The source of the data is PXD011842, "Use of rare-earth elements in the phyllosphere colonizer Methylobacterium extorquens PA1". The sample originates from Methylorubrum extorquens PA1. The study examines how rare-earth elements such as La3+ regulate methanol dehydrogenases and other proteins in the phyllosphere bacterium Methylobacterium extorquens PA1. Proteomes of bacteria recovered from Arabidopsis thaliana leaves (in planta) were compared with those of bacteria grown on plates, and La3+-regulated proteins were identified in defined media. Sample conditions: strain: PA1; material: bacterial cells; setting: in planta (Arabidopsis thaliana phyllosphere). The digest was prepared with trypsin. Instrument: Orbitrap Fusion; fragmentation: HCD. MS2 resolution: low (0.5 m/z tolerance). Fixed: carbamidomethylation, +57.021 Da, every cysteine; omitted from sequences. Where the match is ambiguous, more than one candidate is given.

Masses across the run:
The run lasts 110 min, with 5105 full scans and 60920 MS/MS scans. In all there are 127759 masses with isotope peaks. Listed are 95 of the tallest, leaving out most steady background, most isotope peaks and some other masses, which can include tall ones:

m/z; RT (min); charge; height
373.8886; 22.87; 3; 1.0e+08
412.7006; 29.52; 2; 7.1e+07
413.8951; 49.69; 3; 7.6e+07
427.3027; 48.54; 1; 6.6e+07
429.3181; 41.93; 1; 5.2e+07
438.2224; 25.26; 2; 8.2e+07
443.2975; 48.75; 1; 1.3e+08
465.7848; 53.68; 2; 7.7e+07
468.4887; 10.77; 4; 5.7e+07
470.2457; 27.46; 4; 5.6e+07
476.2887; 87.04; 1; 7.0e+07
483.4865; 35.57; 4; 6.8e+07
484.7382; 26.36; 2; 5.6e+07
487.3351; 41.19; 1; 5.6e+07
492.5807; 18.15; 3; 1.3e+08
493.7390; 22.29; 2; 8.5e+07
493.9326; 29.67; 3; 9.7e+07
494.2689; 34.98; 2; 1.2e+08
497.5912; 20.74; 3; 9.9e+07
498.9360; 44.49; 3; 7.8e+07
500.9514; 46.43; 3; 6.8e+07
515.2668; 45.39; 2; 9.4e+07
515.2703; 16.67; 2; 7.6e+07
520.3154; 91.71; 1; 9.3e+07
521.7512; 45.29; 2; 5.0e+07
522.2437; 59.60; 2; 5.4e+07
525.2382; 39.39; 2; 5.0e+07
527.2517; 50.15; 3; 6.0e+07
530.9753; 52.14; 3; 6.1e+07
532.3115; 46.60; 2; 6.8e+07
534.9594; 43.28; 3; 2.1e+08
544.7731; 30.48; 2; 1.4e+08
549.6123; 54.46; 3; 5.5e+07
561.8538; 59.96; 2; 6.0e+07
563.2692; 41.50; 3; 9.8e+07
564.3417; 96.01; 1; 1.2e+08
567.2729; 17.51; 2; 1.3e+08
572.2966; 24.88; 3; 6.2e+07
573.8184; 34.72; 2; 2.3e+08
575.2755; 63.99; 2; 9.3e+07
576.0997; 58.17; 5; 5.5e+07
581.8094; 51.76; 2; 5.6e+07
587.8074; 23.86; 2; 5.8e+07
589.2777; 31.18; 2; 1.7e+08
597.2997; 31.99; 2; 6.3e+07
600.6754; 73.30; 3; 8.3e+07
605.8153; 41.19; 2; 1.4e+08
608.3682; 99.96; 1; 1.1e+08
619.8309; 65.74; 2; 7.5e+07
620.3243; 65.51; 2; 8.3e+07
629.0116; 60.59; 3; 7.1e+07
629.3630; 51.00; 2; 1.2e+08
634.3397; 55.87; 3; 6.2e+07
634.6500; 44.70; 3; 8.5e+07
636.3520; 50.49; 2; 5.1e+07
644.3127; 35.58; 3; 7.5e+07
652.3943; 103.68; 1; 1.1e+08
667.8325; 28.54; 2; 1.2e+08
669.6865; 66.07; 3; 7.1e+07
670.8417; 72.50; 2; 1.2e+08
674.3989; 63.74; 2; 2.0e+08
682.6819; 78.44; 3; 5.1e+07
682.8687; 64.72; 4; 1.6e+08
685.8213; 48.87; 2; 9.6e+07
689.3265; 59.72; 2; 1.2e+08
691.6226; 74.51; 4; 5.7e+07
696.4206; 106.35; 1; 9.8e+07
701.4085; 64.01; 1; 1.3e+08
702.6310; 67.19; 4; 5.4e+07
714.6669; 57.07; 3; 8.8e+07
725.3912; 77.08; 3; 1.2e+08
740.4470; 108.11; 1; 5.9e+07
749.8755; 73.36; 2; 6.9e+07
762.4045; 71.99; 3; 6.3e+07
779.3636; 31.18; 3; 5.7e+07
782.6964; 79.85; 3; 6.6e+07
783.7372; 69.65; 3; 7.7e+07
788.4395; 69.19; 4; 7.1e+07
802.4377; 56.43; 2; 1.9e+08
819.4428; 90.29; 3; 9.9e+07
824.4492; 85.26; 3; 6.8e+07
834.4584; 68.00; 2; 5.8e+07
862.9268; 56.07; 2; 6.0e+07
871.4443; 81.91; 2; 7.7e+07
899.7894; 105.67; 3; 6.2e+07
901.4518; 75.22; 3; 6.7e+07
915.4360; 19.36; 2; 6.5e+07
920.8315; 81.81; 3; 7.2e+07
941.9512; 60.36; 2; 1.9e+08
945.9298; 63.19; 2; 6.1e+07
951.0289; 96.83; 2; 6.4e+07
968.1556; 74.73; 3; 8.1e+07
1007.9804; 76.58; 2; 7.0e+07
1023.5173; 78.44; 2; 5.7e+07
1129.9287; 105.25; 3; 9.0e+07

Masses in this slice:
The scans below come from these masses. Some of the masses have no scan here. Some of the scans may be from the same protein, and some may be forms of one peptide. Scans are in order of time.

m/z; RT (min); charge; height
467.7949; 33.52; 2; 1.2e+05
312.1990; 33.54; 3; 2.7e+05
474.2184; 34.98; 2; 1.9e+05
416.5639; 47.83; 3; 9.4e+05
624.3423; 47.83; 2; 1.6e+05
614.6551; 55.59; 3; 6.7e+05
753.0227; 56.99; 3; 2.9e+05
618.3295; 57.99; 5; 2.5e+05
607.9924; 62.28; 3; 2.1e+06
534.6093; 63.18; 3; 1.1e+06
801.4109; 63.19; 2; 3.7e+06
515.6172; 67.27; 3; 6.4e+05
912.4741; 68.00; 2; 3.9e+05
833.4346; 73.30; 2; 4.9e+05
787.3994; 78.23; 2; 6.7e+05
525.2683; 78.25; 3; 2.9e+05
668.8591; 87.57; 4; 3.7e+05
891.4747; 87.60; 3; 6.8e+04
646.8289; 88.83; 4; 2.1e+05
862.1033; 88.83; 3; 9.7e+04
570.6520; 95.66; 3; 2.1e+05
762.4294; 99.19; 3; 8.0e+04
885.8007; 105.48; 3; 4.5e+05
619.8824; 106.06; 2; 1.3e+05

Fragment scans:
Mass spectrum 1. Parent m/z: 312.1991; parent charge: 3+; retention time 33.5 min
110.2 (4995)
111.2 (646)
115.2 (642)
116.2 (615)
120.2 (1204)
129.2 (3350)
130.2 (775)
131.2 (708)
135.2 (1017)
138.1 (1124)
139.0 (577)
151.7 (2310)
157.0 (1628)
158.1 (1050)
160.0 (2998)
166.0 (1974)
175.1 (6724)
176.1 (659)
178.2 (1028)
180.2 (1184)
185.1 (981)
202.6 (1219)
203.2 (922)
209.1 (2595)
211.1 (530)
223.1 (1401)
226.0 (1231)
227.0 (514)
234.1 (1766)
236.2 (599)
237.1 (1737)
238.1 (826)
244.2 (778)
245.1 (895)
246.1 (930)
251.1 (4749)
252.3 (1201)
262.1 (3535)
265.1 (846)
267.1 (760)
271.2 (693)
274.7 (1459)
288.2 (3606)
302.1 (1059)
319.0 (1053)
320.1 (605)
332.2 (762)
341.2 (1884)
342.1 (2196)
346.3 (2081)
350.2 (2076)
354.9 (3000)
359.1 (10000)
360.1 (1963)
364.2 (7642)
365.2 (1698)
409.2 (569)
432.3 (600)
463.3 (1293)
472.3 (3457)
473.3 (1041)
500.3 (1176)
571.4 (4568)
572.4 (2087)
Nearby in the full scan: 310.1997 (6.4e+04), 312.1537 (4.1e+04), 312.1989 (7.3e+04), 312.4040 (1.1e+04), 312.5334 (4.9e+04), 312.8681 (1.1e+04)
Interpreted peaks: 175.1 = y1 | 262.1 = y2 | 359.1 = y3 | 472.3 = y4 | 571.4 = y5 | 354.9 = y6^2 | 364.2 = b3 | 463.3 = b4 | 157.0 = y1-H2O | 244.2 = y2-H2O | 245.1 = y2-NH3 | 341.2 = y3-H2O | 209.1 = b2-H2O | 237.1 = y4^2 or y6^3 | 110.2 = immonium H | 360.1 = y3 iso1 | 365.2 = b3 iso1 | 473.3 = y4 iso1 | 572.4 = y5 iso1
Peptide matches:
  LLHVLPSR, 0.99

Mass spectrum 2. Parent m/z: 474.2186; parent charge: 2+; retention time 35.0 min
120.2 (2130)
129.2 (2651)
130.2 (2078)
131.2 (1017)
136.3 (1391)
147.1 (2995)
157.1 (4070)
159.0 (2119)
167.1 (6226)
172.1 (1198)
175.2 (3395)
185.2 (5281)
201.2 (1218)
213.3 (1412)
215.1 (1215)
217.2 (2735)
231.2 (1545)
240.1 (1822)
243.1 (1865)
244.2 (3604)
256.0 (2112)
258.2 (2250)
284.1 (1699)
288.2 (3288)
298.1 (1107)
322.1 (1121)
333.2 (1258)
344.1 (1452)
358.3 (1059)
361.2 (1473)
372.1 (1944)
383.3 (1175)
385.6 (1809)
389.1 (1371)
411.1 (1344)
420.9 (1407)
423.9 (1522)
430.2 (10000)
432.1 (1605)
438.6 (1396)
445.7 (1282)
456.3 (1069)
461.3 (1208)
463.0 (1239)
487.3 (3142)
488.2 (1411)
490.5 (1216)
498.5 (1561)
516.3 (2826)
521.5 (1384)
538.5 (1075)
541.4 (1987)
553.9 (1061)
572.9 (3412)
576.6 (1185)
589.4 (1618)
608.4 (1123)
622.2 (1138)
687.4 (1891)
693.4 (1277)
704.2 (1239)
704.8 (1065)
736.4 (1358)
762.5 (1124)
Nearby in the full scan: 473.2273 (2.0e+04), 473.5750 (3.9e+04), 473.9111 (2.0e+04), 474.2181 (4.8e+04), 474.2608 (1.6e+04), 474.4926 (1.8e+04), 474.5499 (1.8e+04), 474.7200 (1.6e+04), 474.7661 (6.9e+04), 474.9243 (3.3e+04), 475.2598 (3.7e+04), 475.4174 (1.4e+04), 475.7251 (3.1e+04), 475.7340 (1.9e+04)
Interpreted peaks: 147.1 = y1 | 333.2 = y2 | 430.2 = y3 | 687.4 = y5 | 243.1 = b2-H2O | 372.1 = b3-H2O | 159.0 = immonium W
Peptide matches:
  EMEQPWK, 0.50

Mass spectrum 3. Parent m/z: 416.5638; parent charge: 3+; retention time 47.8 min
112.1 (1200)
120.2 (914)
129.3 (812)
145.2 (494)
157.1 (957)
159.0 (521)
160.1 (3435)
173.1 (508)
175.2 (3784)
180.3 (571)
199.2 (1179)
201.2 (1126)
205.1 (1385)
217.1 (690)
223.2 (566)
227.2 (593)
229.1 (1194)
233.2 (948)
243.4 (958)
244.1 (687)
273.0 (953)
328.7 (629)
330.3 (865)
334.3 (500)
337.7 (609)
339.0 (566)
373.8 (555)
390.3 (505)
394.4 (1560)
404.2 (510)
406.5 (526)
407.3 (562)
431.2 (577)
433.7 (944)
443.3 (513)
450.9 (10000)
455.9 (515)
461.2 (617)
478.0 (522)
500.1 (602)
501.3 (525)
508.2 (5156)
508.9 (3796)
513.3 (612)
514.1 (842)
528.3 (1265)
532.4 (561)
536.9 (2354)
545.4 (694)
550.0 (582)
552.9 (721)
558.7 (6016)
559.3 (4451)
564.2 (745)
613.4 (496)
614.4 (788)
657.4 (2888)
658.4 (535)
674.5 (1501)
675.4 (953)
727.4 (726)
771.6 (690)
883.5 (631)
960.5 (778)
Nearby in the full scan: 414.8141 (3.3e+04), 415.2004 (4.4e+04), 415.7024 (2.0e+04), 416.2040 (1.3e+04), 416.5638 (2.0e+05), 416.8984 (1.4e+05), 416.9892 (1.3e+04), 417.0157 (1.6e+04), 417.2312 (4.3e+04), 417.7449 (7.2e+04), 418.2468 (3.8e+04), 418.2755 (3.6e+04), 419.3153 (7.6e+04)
Interpreted peaks: 175.2 = y1 | 545.4 = y4 | 674.5 = y5 | 337.7 = y5^2 | 394.4 = y6^2 | 450.9 = y7^2 | 508.2 = y8^2 | 558.7 = y9^2 | 233.2 = b2 | 461.2 = b4 | 157.1 = y1-H2O | 657.4 = y5-NH3 | 330.3 = b3-H2O | 443.3 = b4-H2O | 205.1 = a2 | 528.3 = y4-NH3 or b9-H2O^2 | 658.4 = y5-NH3 iso1
Peptide matches:
  MTDLIETIRR, 0.99

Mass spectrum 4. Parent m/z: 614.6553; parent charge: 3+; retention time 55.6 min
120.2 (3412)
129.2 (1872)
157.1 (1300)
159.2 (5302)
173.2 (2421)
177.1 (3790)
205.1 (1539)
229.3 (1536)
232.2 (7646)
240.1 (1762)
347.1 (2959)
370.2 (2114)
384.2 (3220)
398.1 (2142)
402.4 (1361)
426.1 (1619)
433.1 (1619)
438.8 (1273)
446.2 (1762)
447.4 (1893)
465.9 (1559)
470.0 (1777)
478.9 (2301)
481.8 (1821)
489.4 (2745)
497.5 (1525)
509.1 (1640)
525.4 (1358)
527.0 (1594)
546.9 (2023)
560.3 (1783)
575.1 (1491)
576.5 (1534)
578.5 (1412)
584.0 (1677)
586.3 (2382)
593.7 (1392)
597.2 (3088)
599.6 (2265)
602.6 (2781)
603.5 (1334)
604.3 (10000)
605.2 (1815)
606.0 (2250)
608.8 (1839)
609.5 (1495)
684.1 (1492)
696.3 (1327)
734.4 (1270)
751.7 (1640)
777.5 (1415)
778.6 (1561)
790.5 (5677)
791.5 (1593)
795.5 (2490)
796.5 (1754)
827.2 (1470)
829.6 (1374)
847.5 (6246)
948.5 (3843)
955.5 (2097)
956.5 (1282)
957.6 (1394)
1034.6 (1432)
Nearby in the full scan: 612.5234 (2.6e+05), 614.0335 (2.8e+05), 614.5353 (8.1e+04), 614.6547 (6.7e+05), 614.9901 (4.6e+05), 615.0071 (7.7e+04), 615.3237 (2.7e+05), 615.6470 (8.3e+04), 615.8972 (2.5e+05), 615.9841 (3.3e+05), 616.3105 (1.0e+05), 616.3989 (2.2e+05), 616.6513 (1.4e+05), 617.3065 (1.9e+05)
Interpreted peaks: 232.2 = y2 | 347.1 = y3 | 446.2 = y4 | 604.3 = y6 | 790.5 = y7 | 847.5 = y8 | 948.5 = y9 | 602.6 = y12^2 | 129.2 = b2^2 | 370.2 = b3 | 696.3 = b7 | 795.5 = b8 | 527.0 = b11^2 | 157.1 = y1-H2O | 586.3 = y6-H2O | 240.1 = b2-NH3 | 777.5 = b8-H2O | 489.4 = b10-H2O^2 | 608.8 = p-H2O^3 | 159.2 = immonium W | 605.2 = y6 iso1 | 791.5 = y7 iso1
Peptide matches:
  QKIPGDGVVTGWGTVN[+0.9840]GR, 0.99

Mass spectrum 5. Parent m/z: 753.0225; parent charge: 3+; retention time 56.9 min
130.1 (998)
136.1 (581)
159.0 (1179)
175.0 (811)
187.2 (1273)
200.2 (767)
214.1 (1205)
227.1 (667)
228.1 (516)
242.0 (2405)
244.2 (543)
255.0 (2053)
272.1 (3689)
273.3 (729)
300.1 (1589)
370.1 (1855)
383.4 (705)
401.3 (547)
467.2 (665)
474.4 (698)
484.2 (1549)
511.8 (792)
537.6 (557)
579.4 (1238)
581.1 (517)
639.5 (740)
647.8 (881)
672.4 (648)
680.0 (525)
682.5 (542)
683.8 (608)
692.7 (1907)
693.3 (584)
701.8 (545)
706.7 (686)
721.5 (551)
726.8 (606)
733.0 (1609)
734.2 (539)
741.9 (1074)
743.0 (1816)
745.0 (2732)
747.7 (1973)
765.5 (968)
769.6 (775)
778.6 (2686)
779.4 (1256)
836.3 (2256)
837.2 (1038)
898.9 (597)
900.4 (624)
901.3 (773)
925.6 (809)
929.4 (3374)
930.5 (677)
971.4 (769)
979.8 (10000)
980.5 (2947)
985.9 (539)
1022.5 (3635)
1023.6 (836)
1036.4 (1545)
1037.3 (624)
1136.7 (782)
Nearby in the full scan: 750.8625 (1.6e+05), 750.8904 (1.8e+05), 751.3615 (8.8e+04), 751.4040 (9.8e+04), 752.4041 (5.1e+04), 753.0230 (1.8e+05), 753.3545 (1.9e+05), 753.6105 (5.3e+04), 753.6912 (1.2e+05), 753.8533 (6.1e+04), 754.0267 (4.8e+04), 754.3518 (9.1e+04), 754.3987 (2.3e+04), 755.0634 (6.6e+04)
Interpreted peaks: 175.0 = y1 | 765.5 = y6 | 579.4 = y9^2 | 692.7 = y11^2 | 743.0 = y12^2 | 778.6 = y13^2 | 836.3 = y14^2 | 900.4 = y15^2 | 929.4 = y16^2 | 979.8 = y17^2 | 1036.4 = y18^2 | 300.1 = b2 | 401.3 = b3 | 971.4 = b9 | 272.1 = a2 | 136.1 = immonium Y | 159.0 = immonium W
Peptide matches:
  WLTGEDATPENYDTAVYRR, 0.99

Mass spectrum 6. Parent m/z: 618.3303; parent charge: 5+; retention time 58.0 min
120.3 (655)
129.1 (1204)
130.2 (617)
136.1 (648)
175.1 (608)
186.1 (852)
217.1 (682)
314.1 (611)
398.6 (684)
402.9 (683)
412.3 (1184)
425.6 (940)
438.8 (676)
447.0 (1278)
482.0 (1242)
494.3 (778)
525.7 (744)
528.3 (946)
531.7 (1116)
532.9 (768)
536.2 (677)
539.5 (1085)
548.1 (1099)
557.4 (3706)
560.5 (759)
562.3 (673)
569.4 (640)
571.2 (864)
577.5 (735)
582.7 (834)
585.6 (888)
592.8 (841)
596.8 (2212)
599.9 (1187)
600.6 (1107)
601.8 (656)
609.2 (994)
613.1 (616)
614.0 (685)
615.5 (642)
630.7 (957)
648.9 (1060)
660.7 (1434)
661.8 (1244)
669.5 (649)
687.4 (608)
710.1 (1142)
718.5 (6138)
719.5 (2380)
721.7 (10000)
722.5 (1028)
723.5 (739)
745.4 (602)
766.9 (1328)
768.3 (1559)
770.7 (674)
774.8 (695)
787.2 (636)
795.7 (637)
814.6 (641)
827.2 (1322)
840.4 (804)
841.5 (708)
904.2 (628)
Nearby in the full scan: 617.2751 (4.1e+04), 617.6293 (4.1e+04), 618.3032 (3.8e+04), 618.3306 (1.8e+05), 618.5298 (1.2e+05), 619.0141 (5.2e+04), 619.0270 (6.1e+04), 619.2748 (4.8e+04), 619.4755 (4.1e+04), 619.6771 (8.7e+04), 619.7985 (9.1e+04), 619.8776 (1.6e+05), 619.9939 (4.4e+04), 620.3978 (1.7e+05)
Interpreted peaks: 687.4 = y7 | 615.5 = y12^2 | 721.7 = y14^2 | 539.5 = b9^2 | 718.5 = b12^2 | 766.9 = b13^2 | 412.3 = y4-H2O | 669.5 = y7-H2O | 129.1 = a1 or y1-H2O
Peptide matches:
  RIERPTPLNNEDPIPDDEGLKGAELGLK selected as M+1, 0.99

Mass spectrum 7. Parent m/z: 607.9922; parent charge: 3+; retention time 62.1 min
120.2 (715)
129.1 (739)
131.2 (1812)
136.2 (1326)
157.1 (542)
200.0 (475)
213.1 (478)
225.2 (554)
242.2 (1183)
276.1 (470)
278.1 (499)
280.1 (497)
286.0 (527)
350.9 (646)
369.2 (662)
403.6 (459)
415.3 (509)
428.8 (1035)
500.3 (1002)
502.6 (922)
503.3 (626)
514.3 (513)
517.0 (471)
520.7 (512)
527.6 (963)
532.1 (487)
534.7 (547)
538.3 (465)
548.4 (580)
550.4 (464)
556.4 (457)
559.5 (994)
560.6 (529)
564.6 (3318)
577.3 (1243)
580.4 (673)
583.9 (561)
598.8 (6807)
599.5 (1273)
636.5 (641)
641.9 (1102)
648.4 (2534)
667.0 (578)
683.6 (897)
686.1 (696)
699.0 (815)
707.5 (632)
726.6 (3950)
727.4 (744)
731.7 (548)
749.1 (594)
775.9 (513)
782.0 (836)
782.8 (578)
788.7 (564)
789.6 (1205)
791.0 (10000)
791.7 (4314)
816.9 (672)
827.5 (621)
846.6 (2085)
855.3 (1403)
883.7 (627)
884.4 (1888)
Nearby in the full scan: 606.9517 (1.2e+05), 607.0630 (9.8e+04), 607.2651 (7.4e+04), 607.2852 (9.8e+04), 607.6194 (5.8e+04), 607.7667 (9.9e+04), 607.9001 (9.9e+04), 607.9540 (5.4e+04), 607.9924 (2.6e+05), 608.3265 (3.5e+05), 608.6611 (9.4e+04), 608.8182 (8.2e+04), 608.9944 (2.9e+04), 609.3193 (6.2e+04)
Interpreted peaks: 520.7 = y9^2 | 648.4 = y12^2 | 726.6 = y14^2 | 791.0 = y15^2 | 855.3 = y16^2 | 242.2 = b2 | 782.0 = y15-H2O^2 | 225.2 = b2-NH3 | 580.4 = b6-H2O | 577.3 = y4 or y10^2 | 120.2 = immonium F | 136.2 = immonium Y
Peptide matches:
  IQEGVAALGGYGEVFRR, 0.90

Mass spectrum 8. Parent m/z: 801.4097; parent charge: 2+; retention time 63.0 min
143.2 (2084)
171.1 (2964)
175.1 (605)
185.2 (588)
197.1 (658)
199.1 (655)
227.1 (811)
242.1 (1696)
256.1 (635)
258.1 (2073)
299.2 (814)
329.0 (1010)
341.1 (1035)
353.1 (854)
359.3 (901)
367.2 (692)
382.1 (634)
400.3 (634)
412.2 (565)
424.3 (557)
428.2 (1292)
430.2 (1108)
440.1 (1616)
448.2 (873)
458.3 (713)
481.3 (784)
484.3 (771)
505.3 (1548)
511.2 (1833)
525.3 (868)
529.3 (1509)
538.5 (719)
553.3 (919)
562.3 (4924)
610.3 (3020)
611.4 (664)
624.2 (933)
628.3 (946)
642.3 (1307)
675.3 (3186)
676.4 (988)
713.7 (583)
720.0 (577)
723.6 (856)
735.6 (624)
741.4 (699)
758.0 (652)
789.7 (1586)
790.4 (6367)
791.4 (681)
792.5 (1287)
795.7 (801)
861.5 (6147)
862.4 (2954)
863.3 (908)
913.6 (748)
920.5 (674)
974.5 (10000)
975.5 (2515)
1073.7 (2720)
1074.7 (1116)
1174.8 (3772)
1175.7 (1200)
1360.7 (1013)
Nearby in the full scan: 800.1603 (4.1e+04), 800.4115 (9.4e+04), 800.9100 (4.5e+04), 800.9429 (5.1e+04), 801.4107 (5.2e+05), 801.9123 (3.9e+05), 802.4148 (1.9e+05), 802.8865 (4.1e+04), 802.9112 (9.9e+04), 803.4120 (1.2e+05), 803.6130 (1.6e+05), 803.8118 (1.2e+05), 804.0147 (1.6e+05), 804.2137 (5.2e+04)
Interpreted peaks: 175.1 = y1 | 448.2 = y4 | 505.3 = y5 | 562.3 = y6 | 675.3 = y7 | 790.4 = y8 | 861.5 = y9 | 974.5 = y10 | 1073.7 = y11 | 1174.8 = y12 | 1360.7 = y14 | 171.1 = b2 | 242.1 = b3 | 299.2 = b4 | 428.2 = b5 | 529.3 = b6 | 628.3 = b7 | 741.4 = b8 | 430.2 = y4-H2O | 511.2 = b6-H2O | 610.3 = b7-H2O | 143.2 = a2 | 400.3 = a5 | 792.5 = p-H2O^2 | 611.4 = b7-H2O iso1 | 676.4 = y7 iso1 | 791.4 = y8 iso1 | 862.4 = y9 iso1 | 975.5 = y10 iso1 | 1074.7 = y11 iso1 | 1175.7 = y12 iso1
Peptide matches:
  AVAGETVLADLGGGSER, 0.99

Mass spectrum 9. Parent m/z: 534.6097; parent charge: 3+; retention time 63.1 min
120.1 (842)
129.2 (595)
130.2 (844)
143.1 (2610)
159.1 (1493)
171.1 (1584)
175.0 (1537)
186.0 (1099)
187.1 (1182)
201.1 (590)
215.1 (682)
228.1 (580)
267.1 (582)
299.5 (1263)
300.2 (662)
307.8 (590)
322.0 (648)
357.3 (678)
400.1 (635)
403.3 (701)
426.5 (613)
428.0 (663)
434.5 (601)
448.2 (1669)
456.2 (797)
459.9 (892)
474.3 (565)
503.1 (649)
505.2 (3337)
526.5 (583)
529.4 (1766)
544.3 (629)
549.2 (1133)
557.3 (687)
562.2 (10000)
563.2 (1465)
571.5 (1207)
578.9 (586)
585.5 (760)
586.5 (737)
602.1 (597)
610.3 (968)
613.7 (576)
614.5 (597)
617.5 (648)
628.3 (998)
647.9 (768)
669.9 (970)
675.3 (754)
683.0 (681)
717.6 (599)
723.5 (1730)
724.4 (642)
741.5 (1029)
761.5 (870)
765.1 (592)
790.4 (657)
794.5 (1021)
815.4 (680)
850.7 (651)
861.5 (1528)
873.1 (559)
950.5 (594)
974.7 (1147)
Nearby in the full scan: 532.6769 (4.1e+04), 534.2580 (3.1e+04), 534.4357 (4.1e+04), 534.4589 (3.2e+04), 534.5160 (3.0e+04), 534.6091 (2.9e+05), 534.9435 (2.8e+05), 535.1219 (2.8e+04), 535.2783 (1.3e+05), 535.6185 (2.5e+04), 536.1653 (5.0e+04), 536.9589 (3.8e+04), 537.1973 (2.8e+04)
The same neutral mass as scan 8, at another charge and at about the same time. Recurring here: scan 8's y1, y4, y5, y6, y7, y8, y9 and y10.
Interpreted peaks: 175.0 = y1 | 448.2 = y4 | 505.2 = y5 | 562.2 = y6 | 675.3 = y7 | 790.4 = y8 | 861.5 = y9 | 974.7 = y10 | 171.1 = b2 | 529.4 = b6 | 628.3 = b7 | 741.5 = b8 | 549.2 = b12^2 | 544.3 = y6-H2O | 610.3 = b7-H2O | 723.5 = b8-H2O | 794.5 = b9-H2O | 143.1 = a2 | 563.2 = y6 iso1 | 724.4 = b8-H2O iso1
Peptide matches:
  AVAGETVLADLGGGSER, 0.99

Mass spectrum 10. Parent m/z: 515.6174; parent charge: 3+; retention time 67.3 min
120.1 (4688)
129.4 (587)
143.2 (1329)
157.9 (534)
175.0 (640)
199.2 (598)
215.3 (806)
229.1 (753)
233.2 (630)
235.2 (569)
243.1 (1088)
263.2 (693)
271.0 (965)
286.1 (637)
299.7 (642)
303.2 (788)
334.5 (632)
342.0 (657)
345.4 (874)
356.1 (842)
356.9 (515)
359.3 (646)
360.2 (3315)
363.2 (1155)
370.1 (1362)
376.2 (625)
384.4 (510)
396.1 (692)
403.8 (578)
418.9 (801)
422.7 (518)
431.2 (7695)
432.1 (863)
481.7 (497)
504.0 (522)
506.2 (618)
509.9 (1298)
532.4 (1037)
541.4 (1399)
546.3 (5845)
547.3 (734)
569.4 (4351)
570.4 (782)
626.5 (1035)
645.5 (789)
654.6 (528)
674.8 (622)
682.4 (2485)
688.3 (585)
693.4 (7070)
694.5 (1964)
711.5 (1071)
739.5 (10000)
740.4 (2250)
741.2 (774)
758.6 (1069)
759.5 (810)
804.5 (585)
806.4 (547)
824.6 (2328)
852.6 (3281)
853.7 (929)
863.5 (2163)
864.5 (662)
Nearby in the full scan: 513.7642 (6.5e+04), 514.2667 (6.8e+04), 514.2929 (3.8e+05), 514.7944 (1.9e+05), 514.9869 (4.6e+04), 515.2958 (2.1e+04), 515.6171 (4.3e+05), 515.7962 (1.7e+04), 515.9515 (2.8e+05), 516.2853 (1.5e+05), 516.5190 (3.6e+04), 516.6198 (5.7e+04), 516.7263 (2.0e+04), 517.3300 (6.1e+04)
Interpreted peaks: 303.2 = y3 | 360.2 = y4 | 431.2 = y5 | 546.3 = y6 | 693.4 = y7 | 806.4 = y8 | 403.8 = y8^2 | 863.5 = y9 | 359.3 = b3 | 569.4 = b5 | 682.4 = b6 | 739.5 = b7 | 370.1 = b7^2 | 852.6 = b8 | 541.4 = a5 | 509.9 = p-H2O^3 | 120.1 = immonium F | 432.1 = y5 iso1 | 547.3 = y6 iso1 | 570.4 = b5 iso1 | 694.5 = y7 iso1 | 740.4 = b7 iso1 | 853.7 = b8 iso1 | 864.5 = y9 iso1
Peptide matches:
  MRAPIIGIFDAGGAR, 0.99

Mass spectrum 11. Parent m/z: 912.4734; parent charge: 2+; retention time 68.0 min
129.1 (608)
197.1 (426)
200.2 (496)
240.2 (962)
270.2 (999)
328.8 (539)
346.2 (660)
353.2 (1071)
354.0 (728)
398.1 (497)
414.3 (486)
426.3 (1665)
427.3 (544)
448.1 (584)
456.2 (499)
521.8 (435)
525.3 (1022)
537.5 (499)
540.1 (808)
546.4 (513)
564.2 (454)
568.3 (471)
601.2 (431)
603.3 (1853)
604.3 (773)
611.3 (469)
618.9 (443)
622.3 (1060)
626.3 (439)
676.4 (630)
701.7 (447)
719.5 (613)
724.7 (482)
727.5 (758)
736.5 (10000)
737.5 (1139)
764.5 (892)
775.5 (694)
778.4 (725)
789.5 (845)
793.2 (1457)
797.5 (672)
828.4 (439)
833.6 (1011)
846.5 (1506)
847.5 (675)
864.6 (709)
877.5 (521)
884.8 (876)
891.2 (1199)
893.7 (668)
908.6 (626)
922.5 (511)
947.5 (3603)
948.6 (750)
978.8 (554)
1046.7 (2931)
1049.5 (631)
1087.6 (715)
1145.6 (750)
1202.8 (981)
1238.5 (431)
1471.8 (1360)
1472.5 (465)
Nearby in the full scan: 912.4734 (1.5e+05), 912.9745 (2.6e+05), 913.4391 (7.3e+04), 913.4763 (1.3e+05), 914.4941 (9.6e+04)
Interpreted peaks: 346.2 = y3 | 546.4 = y5 | 603.3 = y6 | 789.5 = y7 | 846.5 = y8 | 947.5 = y9 | 1046.7 = y10 | 1145.6 = y11 | 1202.8 = y12 | 1471.8 = y15 | 736.5 = y15^2 | 793.2 = y16^2 | 240.2 = b2 | 353.2 = b3 | 622.3 = b6 | 778.4 = b8 | 877.5 = b9 | 828.4 = y8-H2O | 847.5 = y8 iso1 | 948.6 = y9 iso1
Peptide matches:
  [-17.0265]-QKIPGDGVVTGWGTVNGR, 0.99

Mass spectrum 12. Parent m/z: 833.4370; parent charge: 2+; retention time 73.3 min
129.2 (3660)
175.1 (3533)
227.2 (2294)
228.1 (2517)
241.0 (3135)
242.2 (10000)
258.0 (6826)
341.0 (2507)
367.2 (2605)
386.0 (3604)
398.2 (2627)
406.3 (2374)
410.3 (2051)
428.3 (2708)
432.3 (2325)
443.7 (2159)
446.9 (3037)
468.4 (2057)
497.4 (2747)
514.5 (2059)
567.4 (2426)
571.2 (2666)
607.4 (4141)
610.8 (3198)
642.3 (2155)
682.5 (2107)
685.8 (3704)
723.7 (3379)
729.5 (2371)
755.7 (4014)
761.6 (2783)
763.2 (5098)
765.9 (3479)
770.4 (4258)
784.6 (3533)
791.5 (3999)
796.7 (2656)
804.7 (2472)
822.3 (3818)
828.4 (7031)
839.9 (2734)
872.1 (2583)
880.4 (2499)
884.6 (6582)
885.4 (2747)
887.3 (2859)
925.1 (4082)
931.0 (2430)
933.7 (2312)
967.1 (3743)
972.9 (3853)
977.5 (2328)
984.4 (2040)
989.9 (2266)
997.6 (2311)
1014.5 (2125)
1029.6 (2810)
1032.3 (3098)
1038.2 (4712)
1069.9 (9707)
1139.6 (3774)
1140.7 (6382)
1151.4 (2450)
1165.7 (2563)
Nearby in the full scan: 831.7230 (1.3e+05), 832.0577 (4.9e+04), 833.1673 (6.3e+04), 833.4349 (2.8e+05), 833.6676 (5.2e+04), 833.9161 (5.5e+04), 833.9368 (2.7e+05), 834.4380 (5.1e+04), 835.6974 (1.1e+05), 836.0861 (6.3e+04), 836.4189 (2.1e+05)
Interpreted peaks: 175.1 = y1 | 607.4 = y5 | 770.4 = y6 | 884.6 = y8 | 997.6 = y9 | 1139.6 = y11 | 242.2 = b2 | 428.3 = b4 | 410.3 = b4-H2O | 885.4 = y8 iso1
Peptide matches:
  IQEGVAALGGYGEVFR, 0.99

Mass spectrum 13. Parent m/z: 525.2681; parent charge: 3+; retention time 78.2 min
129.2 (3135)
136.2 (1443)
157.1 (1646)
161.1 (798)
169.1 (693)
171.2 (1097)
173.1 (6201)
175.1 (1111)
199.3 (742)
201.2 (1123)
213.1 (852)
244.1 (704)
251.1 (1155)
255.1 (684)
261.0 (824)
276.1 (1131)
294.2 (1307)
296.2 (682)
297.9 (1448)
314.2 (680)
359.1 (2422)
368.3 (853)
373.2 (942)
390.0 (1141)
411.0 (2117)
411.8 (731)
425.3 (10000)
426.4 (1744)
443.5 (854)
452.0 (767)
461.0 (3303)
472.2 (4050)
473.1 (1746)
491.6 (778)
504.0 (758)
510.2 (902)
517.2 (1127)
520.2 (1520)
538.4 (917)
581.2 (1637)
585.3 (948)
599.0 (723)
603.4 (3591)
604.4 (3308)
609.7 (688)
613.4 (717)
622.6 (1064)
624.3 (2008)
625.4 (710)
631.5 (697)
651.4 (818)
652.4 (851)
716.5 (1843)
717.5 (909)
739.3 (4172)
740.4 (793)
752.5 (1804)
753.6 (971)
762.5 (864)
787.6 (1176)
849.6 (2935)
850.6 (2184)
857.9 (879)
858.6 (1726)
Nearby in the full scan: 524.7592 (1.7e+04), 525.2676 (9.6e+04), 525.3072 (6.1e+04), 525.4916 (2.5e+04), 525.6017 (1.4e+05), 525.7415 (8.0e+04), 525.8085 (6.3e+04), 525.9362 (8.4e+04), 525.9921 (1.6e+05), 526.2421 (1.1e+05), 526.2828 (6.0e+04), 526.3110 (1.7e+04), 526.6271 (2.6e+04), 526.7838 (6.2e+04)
Interpreted peaks: 175.1 = y1 | 472.2 = y4 | 603.4 = y5 | 716.5 = y6 | 171.2 = b2-H2O | 161.1 = a2 | 787.6 = y7 or b8 | 858.6 = y8 or b9 | 473.1 = y4 iso1 | 717.5 = y6 iso1
Peptide matches:
  STDPDTVAALMLSPR, 0.99

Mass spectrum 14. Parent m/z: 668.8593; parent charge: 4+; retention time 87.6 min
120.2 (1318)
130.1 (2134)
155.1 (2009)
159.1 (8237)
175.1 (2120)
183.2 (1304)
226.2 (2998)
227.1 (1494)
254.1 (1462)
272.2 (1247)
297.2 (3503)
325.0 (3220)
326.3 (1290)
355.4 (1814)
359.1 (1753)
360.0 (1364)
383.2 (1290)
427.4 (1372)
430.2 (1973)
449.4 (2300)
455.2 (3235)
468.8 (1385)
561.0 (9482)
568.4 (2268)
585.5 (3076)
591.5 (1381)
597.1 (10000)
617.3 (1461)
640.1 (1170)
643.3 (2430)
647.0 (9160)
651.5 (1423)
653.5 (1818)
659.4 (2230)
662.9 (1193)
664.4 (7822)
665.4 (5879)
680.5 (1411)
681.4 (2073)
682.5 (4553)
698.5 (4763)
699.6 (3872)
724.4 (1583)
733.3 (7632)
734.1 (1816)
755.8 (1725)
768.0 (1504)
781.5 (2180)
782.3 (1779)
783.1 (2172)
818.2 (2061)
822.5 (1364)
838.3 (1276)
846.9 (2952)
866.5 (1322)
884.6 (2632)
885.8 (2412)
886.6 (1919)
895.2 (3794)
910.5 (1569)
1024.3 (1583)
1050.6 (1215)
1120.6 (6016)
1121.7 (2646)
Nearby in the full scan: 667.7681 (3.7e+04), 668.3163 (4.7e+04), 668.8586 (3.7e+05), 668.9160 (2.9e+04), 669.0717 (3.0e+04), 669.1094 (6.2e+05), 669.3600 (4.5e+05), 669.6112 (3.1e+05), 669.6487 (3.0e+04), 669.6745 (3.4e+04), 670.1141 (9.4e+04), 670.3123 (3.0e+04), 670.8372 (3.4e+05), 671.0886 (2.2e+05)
Interpreted peaks: 175.1 = y1 | 449.4 = y3 | 724.4 = y5 | 781.5 = y6 | 910.5 = y7 | 1120.6 = y9 | 561.0 = y9^2 | 682.5 = y12^2 | 733.3 = y13^2 | 818.2 = y15^2 | 895.2 = y17^2 | 597.1 = y17^3 | 659.4 = y18^3 | 226.2 = b2 | 585.5 = b5 | 698.5 = b6 | 884.6 = b7 | 568.4 = b5-NH3 | 680.5 = b6-H2O | 866.5 = b7-H2O | 768.0 = b15-H2O^2 | 297.2 = a3 | 664.4 = p-H2O^4 | 120.2 = immonium F | 159.1 = immonium W | 1121.7 = y9 iso1
Peptide matches:
  QPVFLLWPGAVTATAPIEGFQHHR, 0.99

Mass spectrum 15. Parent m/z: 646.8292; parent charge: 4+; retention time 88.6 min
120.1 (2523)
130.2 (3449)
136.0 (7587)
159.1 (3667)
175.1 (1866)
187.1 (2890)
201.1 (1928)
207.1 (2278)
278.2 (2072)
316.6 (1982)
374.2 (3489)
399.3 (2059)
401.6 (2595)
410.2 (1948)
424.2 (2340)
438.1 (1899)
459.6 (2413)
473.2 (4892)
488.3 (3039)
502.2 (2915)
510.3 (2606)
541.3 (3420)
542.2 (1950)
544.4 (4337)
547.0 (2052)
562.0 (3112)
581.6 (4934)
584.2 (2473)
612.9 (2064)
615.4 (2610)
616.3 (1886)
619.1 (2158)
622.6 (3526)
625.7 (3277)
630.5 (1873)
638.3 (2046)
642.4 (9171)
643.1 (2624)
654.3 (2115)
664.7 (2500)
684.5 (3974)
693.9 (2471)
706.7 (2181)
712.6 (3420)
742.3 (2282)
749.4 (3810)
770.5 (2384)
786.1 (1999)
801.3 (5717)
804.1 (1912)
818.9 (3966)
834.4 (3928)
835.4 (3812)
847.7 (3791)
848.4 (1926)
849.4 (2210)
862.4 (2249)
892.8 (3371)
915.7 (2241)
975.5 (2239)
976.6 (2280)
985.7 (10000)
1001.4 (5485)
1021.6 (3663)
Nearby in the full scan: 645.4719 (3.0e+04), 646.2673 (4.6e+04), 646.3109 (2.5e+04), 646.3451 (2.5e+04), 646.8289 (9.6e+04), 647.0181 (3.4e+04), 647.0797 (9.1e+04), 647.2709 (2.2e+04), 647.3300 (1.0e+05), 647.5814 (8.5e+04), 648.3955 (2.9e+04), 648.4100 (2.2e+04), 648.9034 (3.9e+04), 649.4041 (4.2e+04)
Interpreted peaks: 374.2 = y3 | 473.2 = y4 | 544.4 = y5 | 615.4 = y6 | 801.3 = y8 | 401.6 = y8^2 | 562.0 = y11^2 | 712.6 = y14^2 | 834.4 = y16^2 | 684.5 = b6 | 847.7 = b7 | 424.2 = b7^2 | 975.5 = b9 | 488.3 = b9^2 | 581.6 = b10^2 | 892.8 = b16^2 | 976.6 = b18-H2O^2 | 175.1 = y1 or a2 | 985.7 = y10 or b18^2 | 642.4 = p-H2O^4 | 136.0 = immonium Y | 159.1 = immonium W
Peptide matches:
  AMRPIDYAGWMAVHALGEAAVQAR, 0.99

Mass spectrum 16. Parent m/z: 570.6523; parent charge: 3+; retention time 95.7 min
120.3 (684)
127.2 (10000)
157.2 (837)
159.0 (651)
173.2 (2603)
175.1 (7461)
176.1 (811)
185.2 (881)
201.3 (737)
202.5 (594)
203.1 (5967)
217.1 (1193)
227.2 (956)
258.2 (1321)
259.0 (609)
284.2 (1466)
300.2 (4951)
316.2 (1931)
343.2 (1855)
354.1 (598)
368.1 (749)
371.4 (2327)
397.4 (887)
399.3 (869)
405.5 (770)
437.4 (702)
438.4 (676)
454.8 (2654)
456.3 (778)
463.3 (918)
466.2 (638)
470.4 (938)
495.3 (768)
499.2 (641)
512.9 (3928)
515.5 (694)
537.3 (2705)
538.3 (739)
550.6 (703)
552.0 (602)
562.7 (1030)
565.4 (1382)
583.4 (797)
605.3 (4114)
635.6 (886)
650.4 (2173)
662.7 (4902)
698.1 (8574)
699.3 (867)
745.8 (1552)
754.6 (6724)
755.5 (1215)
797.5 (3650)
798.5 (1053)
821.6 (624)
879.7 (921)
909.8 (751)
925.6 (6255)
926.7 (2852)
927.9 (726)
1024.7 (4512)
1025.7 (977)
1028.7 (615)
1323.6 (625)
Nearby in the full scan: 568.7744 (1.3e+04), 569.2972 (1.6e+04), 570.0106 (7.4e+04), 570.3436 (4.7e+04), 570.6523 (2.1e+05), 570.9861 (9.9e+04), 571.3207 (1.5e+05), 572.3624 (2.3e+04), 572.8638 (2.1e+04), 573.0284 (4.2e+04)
Interpreted peaks: 466.2 = y3 | 537.3 = y4 | 650.4 = y5 | 797.5 = y6 | 399.3 = y6^2 | 925.6 = y7 | 463.3 = y7^2 | 1024.7 = y8 | 512.9 = y8^2 | 605.3 = y10^2 | 1323.6 = y11 | 662.7 = y11^2 | 698.1 = y12^2 | 754.6 = y13^2 | 203.1 = b2 | 316.2 = b3 | 157.2 = y1-H2O | 175.1 = y1 or a2 | 120.3 = immonium F | 538.3 = y4 iso1 | 798.5 = y6 iso1 | 926.7 = y7 iso1 | 1025.7 = y8 iso1
Peptide matches:
  AMLADALVQFLAYKR, 0.99

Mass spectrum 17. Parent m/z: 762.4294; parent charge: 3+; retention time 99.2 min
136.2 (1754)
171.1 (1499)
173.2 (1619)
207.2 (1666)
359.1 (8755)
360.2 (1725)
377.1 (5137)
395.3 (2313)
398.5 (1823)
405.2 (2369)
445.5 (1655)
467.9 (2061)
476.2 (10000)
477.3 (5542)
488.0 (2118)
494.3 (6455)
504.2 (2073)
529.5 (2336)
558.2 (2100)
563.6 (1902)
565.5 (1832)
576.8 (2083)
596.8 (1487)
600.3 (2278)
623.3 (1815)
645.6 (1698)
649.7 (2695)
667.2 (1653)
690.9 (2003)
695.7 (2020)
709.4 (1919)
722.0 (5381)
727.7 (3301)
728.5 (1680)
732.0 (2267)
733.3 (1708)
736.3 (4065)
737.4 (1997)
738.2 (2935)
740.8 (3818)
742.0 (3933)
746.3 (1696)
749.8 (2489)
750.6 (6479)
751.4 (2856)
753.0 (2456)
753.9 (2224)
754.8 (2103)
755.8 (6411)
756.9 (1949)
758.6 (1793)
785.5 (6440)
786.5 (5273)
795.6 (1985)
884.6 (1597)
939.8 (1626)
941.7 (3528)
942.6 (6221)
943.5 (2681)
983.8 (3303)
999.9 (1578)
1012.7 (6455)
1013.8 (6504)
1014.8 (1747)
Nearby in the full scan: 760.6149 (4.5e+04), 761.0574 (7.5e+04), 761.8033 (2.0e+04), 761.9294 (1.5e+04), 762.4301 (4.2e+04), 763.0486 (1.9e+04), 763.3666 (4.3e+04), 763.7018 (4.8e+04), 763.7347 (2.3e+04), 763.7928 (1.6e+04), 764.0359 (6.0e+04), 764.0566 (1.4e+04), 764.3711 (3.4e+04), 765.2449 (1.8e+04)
Interpreted peaks: none made
Peptide matches: unknown

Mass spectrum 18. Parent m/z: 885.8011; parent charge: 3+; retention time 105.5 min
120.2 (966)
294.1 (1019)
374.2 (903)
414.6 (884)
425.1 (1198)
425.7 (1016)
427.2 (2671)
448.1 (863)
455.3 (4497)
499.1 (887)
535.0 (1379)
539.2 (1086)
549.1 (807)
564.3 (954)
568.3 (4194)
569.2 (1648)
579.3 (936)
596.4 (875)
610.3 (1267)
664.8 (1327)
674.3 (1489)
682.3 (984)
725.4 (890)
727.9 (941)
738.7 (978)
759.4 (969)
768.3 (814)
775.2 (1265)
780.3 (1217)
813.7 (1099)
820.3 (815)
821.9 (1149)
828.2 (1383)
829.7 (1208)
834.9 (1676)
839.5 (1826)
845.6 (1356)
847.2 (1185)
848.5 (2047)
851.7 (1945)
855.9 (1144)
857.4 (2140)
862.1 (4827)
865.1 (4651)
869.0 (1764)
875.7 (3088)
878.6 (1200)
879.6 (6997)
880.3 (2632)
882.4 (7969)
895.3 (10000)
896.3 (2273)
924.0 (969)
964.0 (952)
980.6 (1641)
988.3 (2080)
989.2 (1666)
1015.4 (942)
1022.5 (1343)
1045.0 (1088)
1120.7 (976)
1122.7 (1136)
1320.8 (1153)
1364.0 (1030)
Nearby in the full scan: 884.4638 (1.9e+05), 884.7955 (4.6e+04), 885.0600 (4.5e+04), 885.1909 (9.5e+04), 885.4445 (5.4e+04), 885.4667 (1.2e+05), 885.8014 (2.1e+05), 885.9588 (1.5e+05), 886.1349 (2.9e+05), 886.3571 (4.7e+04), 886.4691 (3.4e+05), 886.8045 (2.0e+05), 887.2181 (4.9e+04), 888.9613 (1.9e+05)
Compared with scan 14, this peptide measures about 17.03 Da lighter. The peaks in common include scan 14's y9 and y17^2. Moved by the same mass: scan 14's b5 to 568.3.
Interpreted peaks: 1120.7 = y9 | 895.3 = y17^2 | 988.3 = y18^2 | 1045.0 = y19^2 | 455.3 = b4 | 568.3 = b5 | 768.3 = b15^2 | 294.1 = y2-H2O | 759.4 = b15-H2O^2 | 427.2 = a4 | 839.5 = a7 | 596.4 = y10^2 or b11^2 | 682.3 = y12^2 or b13^2 | 120.2 = immonium F | 569.2 = b5 iso1
Peptide matches:
  [-17.0265]-QPVFLLWPGAVTATAPIEGFQHHR, 0.90

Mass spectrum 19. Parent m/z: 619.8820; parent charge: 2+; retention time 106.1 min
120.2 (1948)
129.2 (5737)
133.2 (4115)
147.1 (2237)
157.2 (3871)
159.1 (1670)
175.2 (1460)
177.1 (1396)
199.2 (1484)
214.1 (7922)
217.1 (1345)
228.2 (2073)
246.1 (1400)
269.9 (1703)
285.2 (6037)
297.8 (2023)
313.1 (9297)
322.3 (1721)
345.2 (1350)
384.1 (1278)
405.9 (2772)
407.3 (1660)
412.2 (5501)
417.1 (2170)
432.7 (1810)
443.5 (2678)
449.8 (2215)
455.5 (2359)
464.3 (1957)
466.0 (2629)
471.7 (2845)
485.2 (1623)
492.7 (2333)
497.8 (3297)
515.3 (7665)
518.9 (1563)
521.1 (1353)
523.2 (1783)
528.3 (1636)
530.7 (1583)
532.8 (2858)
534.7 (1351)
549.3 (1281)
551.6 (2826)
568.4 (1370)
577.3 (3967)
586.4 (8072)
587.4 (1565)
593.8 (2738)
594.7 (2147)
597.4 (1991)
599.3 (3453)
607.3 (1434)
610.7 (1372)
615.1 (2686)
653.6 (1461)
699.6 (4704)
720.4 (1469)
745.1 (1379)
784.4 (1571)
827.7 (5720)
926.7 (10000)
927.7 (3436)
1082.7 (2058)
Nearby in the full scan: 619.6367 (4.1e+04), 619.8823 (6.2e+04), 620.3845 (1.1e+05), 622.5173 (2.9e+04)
Interpreted peaks: 175.2 = y1 | 246.1 = y2 | 345.2 = y3 | 515.3 = y5 | 586.4 = y6 | 699.6 = y7 | 827.7 = y8 | 926.7 = y9 | 1082.7 = y11 | 157.2 = b1 | 214.1 = b2 | 313.1 = b3 | 412.2 = b4 | 653.6 = b6 | 228.2 = y2-H2O | 129.2 = a1 | 285.2 = a3 | 587.4 = y6 iso1 | 927.7 = y9 iso1
Peptide matches:
  [+43.0058]-IGVVQIAGLVAR, 0.90

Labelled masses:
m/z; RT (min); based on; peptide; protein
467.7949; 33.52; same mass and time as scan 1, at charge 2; LLHVLPSR; Leucine-binding protein domain-containing protein (A0A2N9AVE8)
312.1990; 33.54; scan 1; LLHVLPSR; Leucine-binding protein domain-containing protein (A0A2N9AVE8)
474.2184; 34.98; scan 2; EMEQPWK (uncertain); Propionyl-CoA carboxylase beta chain (A0A1S1P9U8), if the peptide is right
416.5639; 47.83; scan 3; MTDLIETIRR; psd
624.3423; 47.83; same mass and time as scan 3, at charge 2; MTDLIETIRR; psd
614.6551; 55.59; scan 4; QKIPGDGVVTGWGTVN[+0.9840]GR; Propionyl-CoA carboxylase beta chain (A0A1S1P9U8)
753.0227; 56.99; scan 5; WLTGEDATPENYDTAVYRR; FAD assembly factor SdhE (A0AAX3WCT3)
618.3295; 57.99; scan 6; RIERPTPLNNEDPIPDDEGLKGAELGLK selected as M+1; Leucine-binding protein domain-containing protein (A0A2N9AVE8)
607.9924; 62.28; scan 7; IQEGVAALGGYGEVFRR; Propionyl-CoA carboxylase beta chain (A0A1S1P9U8)
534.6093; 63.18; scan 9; AVAGETVLADLGGGSER; psd
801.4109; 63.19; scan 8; AVAGETVLADLGGGSER; psd
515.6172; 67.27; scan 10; MRAPIIGIFDAGGAR; Propionyl-CoA carboxylase beta chain (A0A1S1P9U8)
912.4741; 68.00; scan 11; [-17.0265]-QKIPGDGVVTGWGTVNGR; Propionyl-CoA carboxylase beta chain (A0A1S1P9U8)
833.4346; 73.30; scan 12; IQEGVAALGGYGEVFR; Propionyl-CoA carboxylase beta chain (A0A1S1P9U8)
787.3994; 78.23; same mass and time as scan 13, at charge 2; STDPDTVAALMLSPR; Leucine-binding protein domain-containing protein (A0A2N9AVE8)
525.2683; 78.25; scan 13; STDPDTVAALMLSPR; Leucine-binding protein domain-containing protein (A0A2N9AVE8)
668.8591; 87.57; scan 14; QPVFLLWPGAVTATAPIEGFQHHR; Leucine-binding protein domain-containing protein (A0A2N9AVE8)
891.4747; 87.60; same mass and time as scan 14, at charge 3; QPVFLLWPGAVTATAPIEGFQHHR; Leucine-binding protein domain-containing protein (A0A2N9AVE8)
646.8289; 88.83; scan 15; AMRPIDYAGWMAVHALGEAAVQAR; Leucine-binding protein domain-containing protein (A0A2N9AVE8)
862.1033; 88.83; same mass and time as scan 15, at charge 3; AMRPIDYAGWMAVHALGEAAVQAR; Leucine-binding protein domain-containing protein (A0A2N9AVE8)
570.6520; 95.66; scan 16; AMLADALVQFLAYKR; Leucine-binding protein domain-containing protein (A0A2N9AVE8)
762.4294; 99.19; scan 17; no label; -
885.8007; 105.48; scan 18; [-17.0265]-QPVFLLWPGAVTATAPIEGFQHHR; Leucine-binding protein domain-containing protein (A0A2N9AVE8)
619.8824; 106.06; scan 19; [+43.0058]-IGVVQIAGLVAR; psd

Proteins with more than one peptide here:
- Scans 1, 6, 13, 14, 15, 16 and 18: 6 peptides of Leucine-binding protein domain-containing protein (TK0001_4736, A0A2N9AVE8, Methylorubrum extorquens). These scans cover residues 50-77, 159-181, 303-341 and 363-386 of its 408 residues.
- Scans 3, 8, 9 and 19: 3 peptides of Phosphatidylserine decarboxylase proenzyme (psd, B7KVN4, Methylorubrum extorquens). These scans cover residues 1-10, 159-170 and 215-231 of its 236 residues.
- Scans 4, 7, 10, 11 and 12: 4 peptides of Propionyl-CoA carboxylase beta chain (BK022_03445, A0A1S1P9U8, Methylorubrum extorquens). These scans cover residues 67-84 and 118-149 of its 510 residues. Scan 2 may belong here too.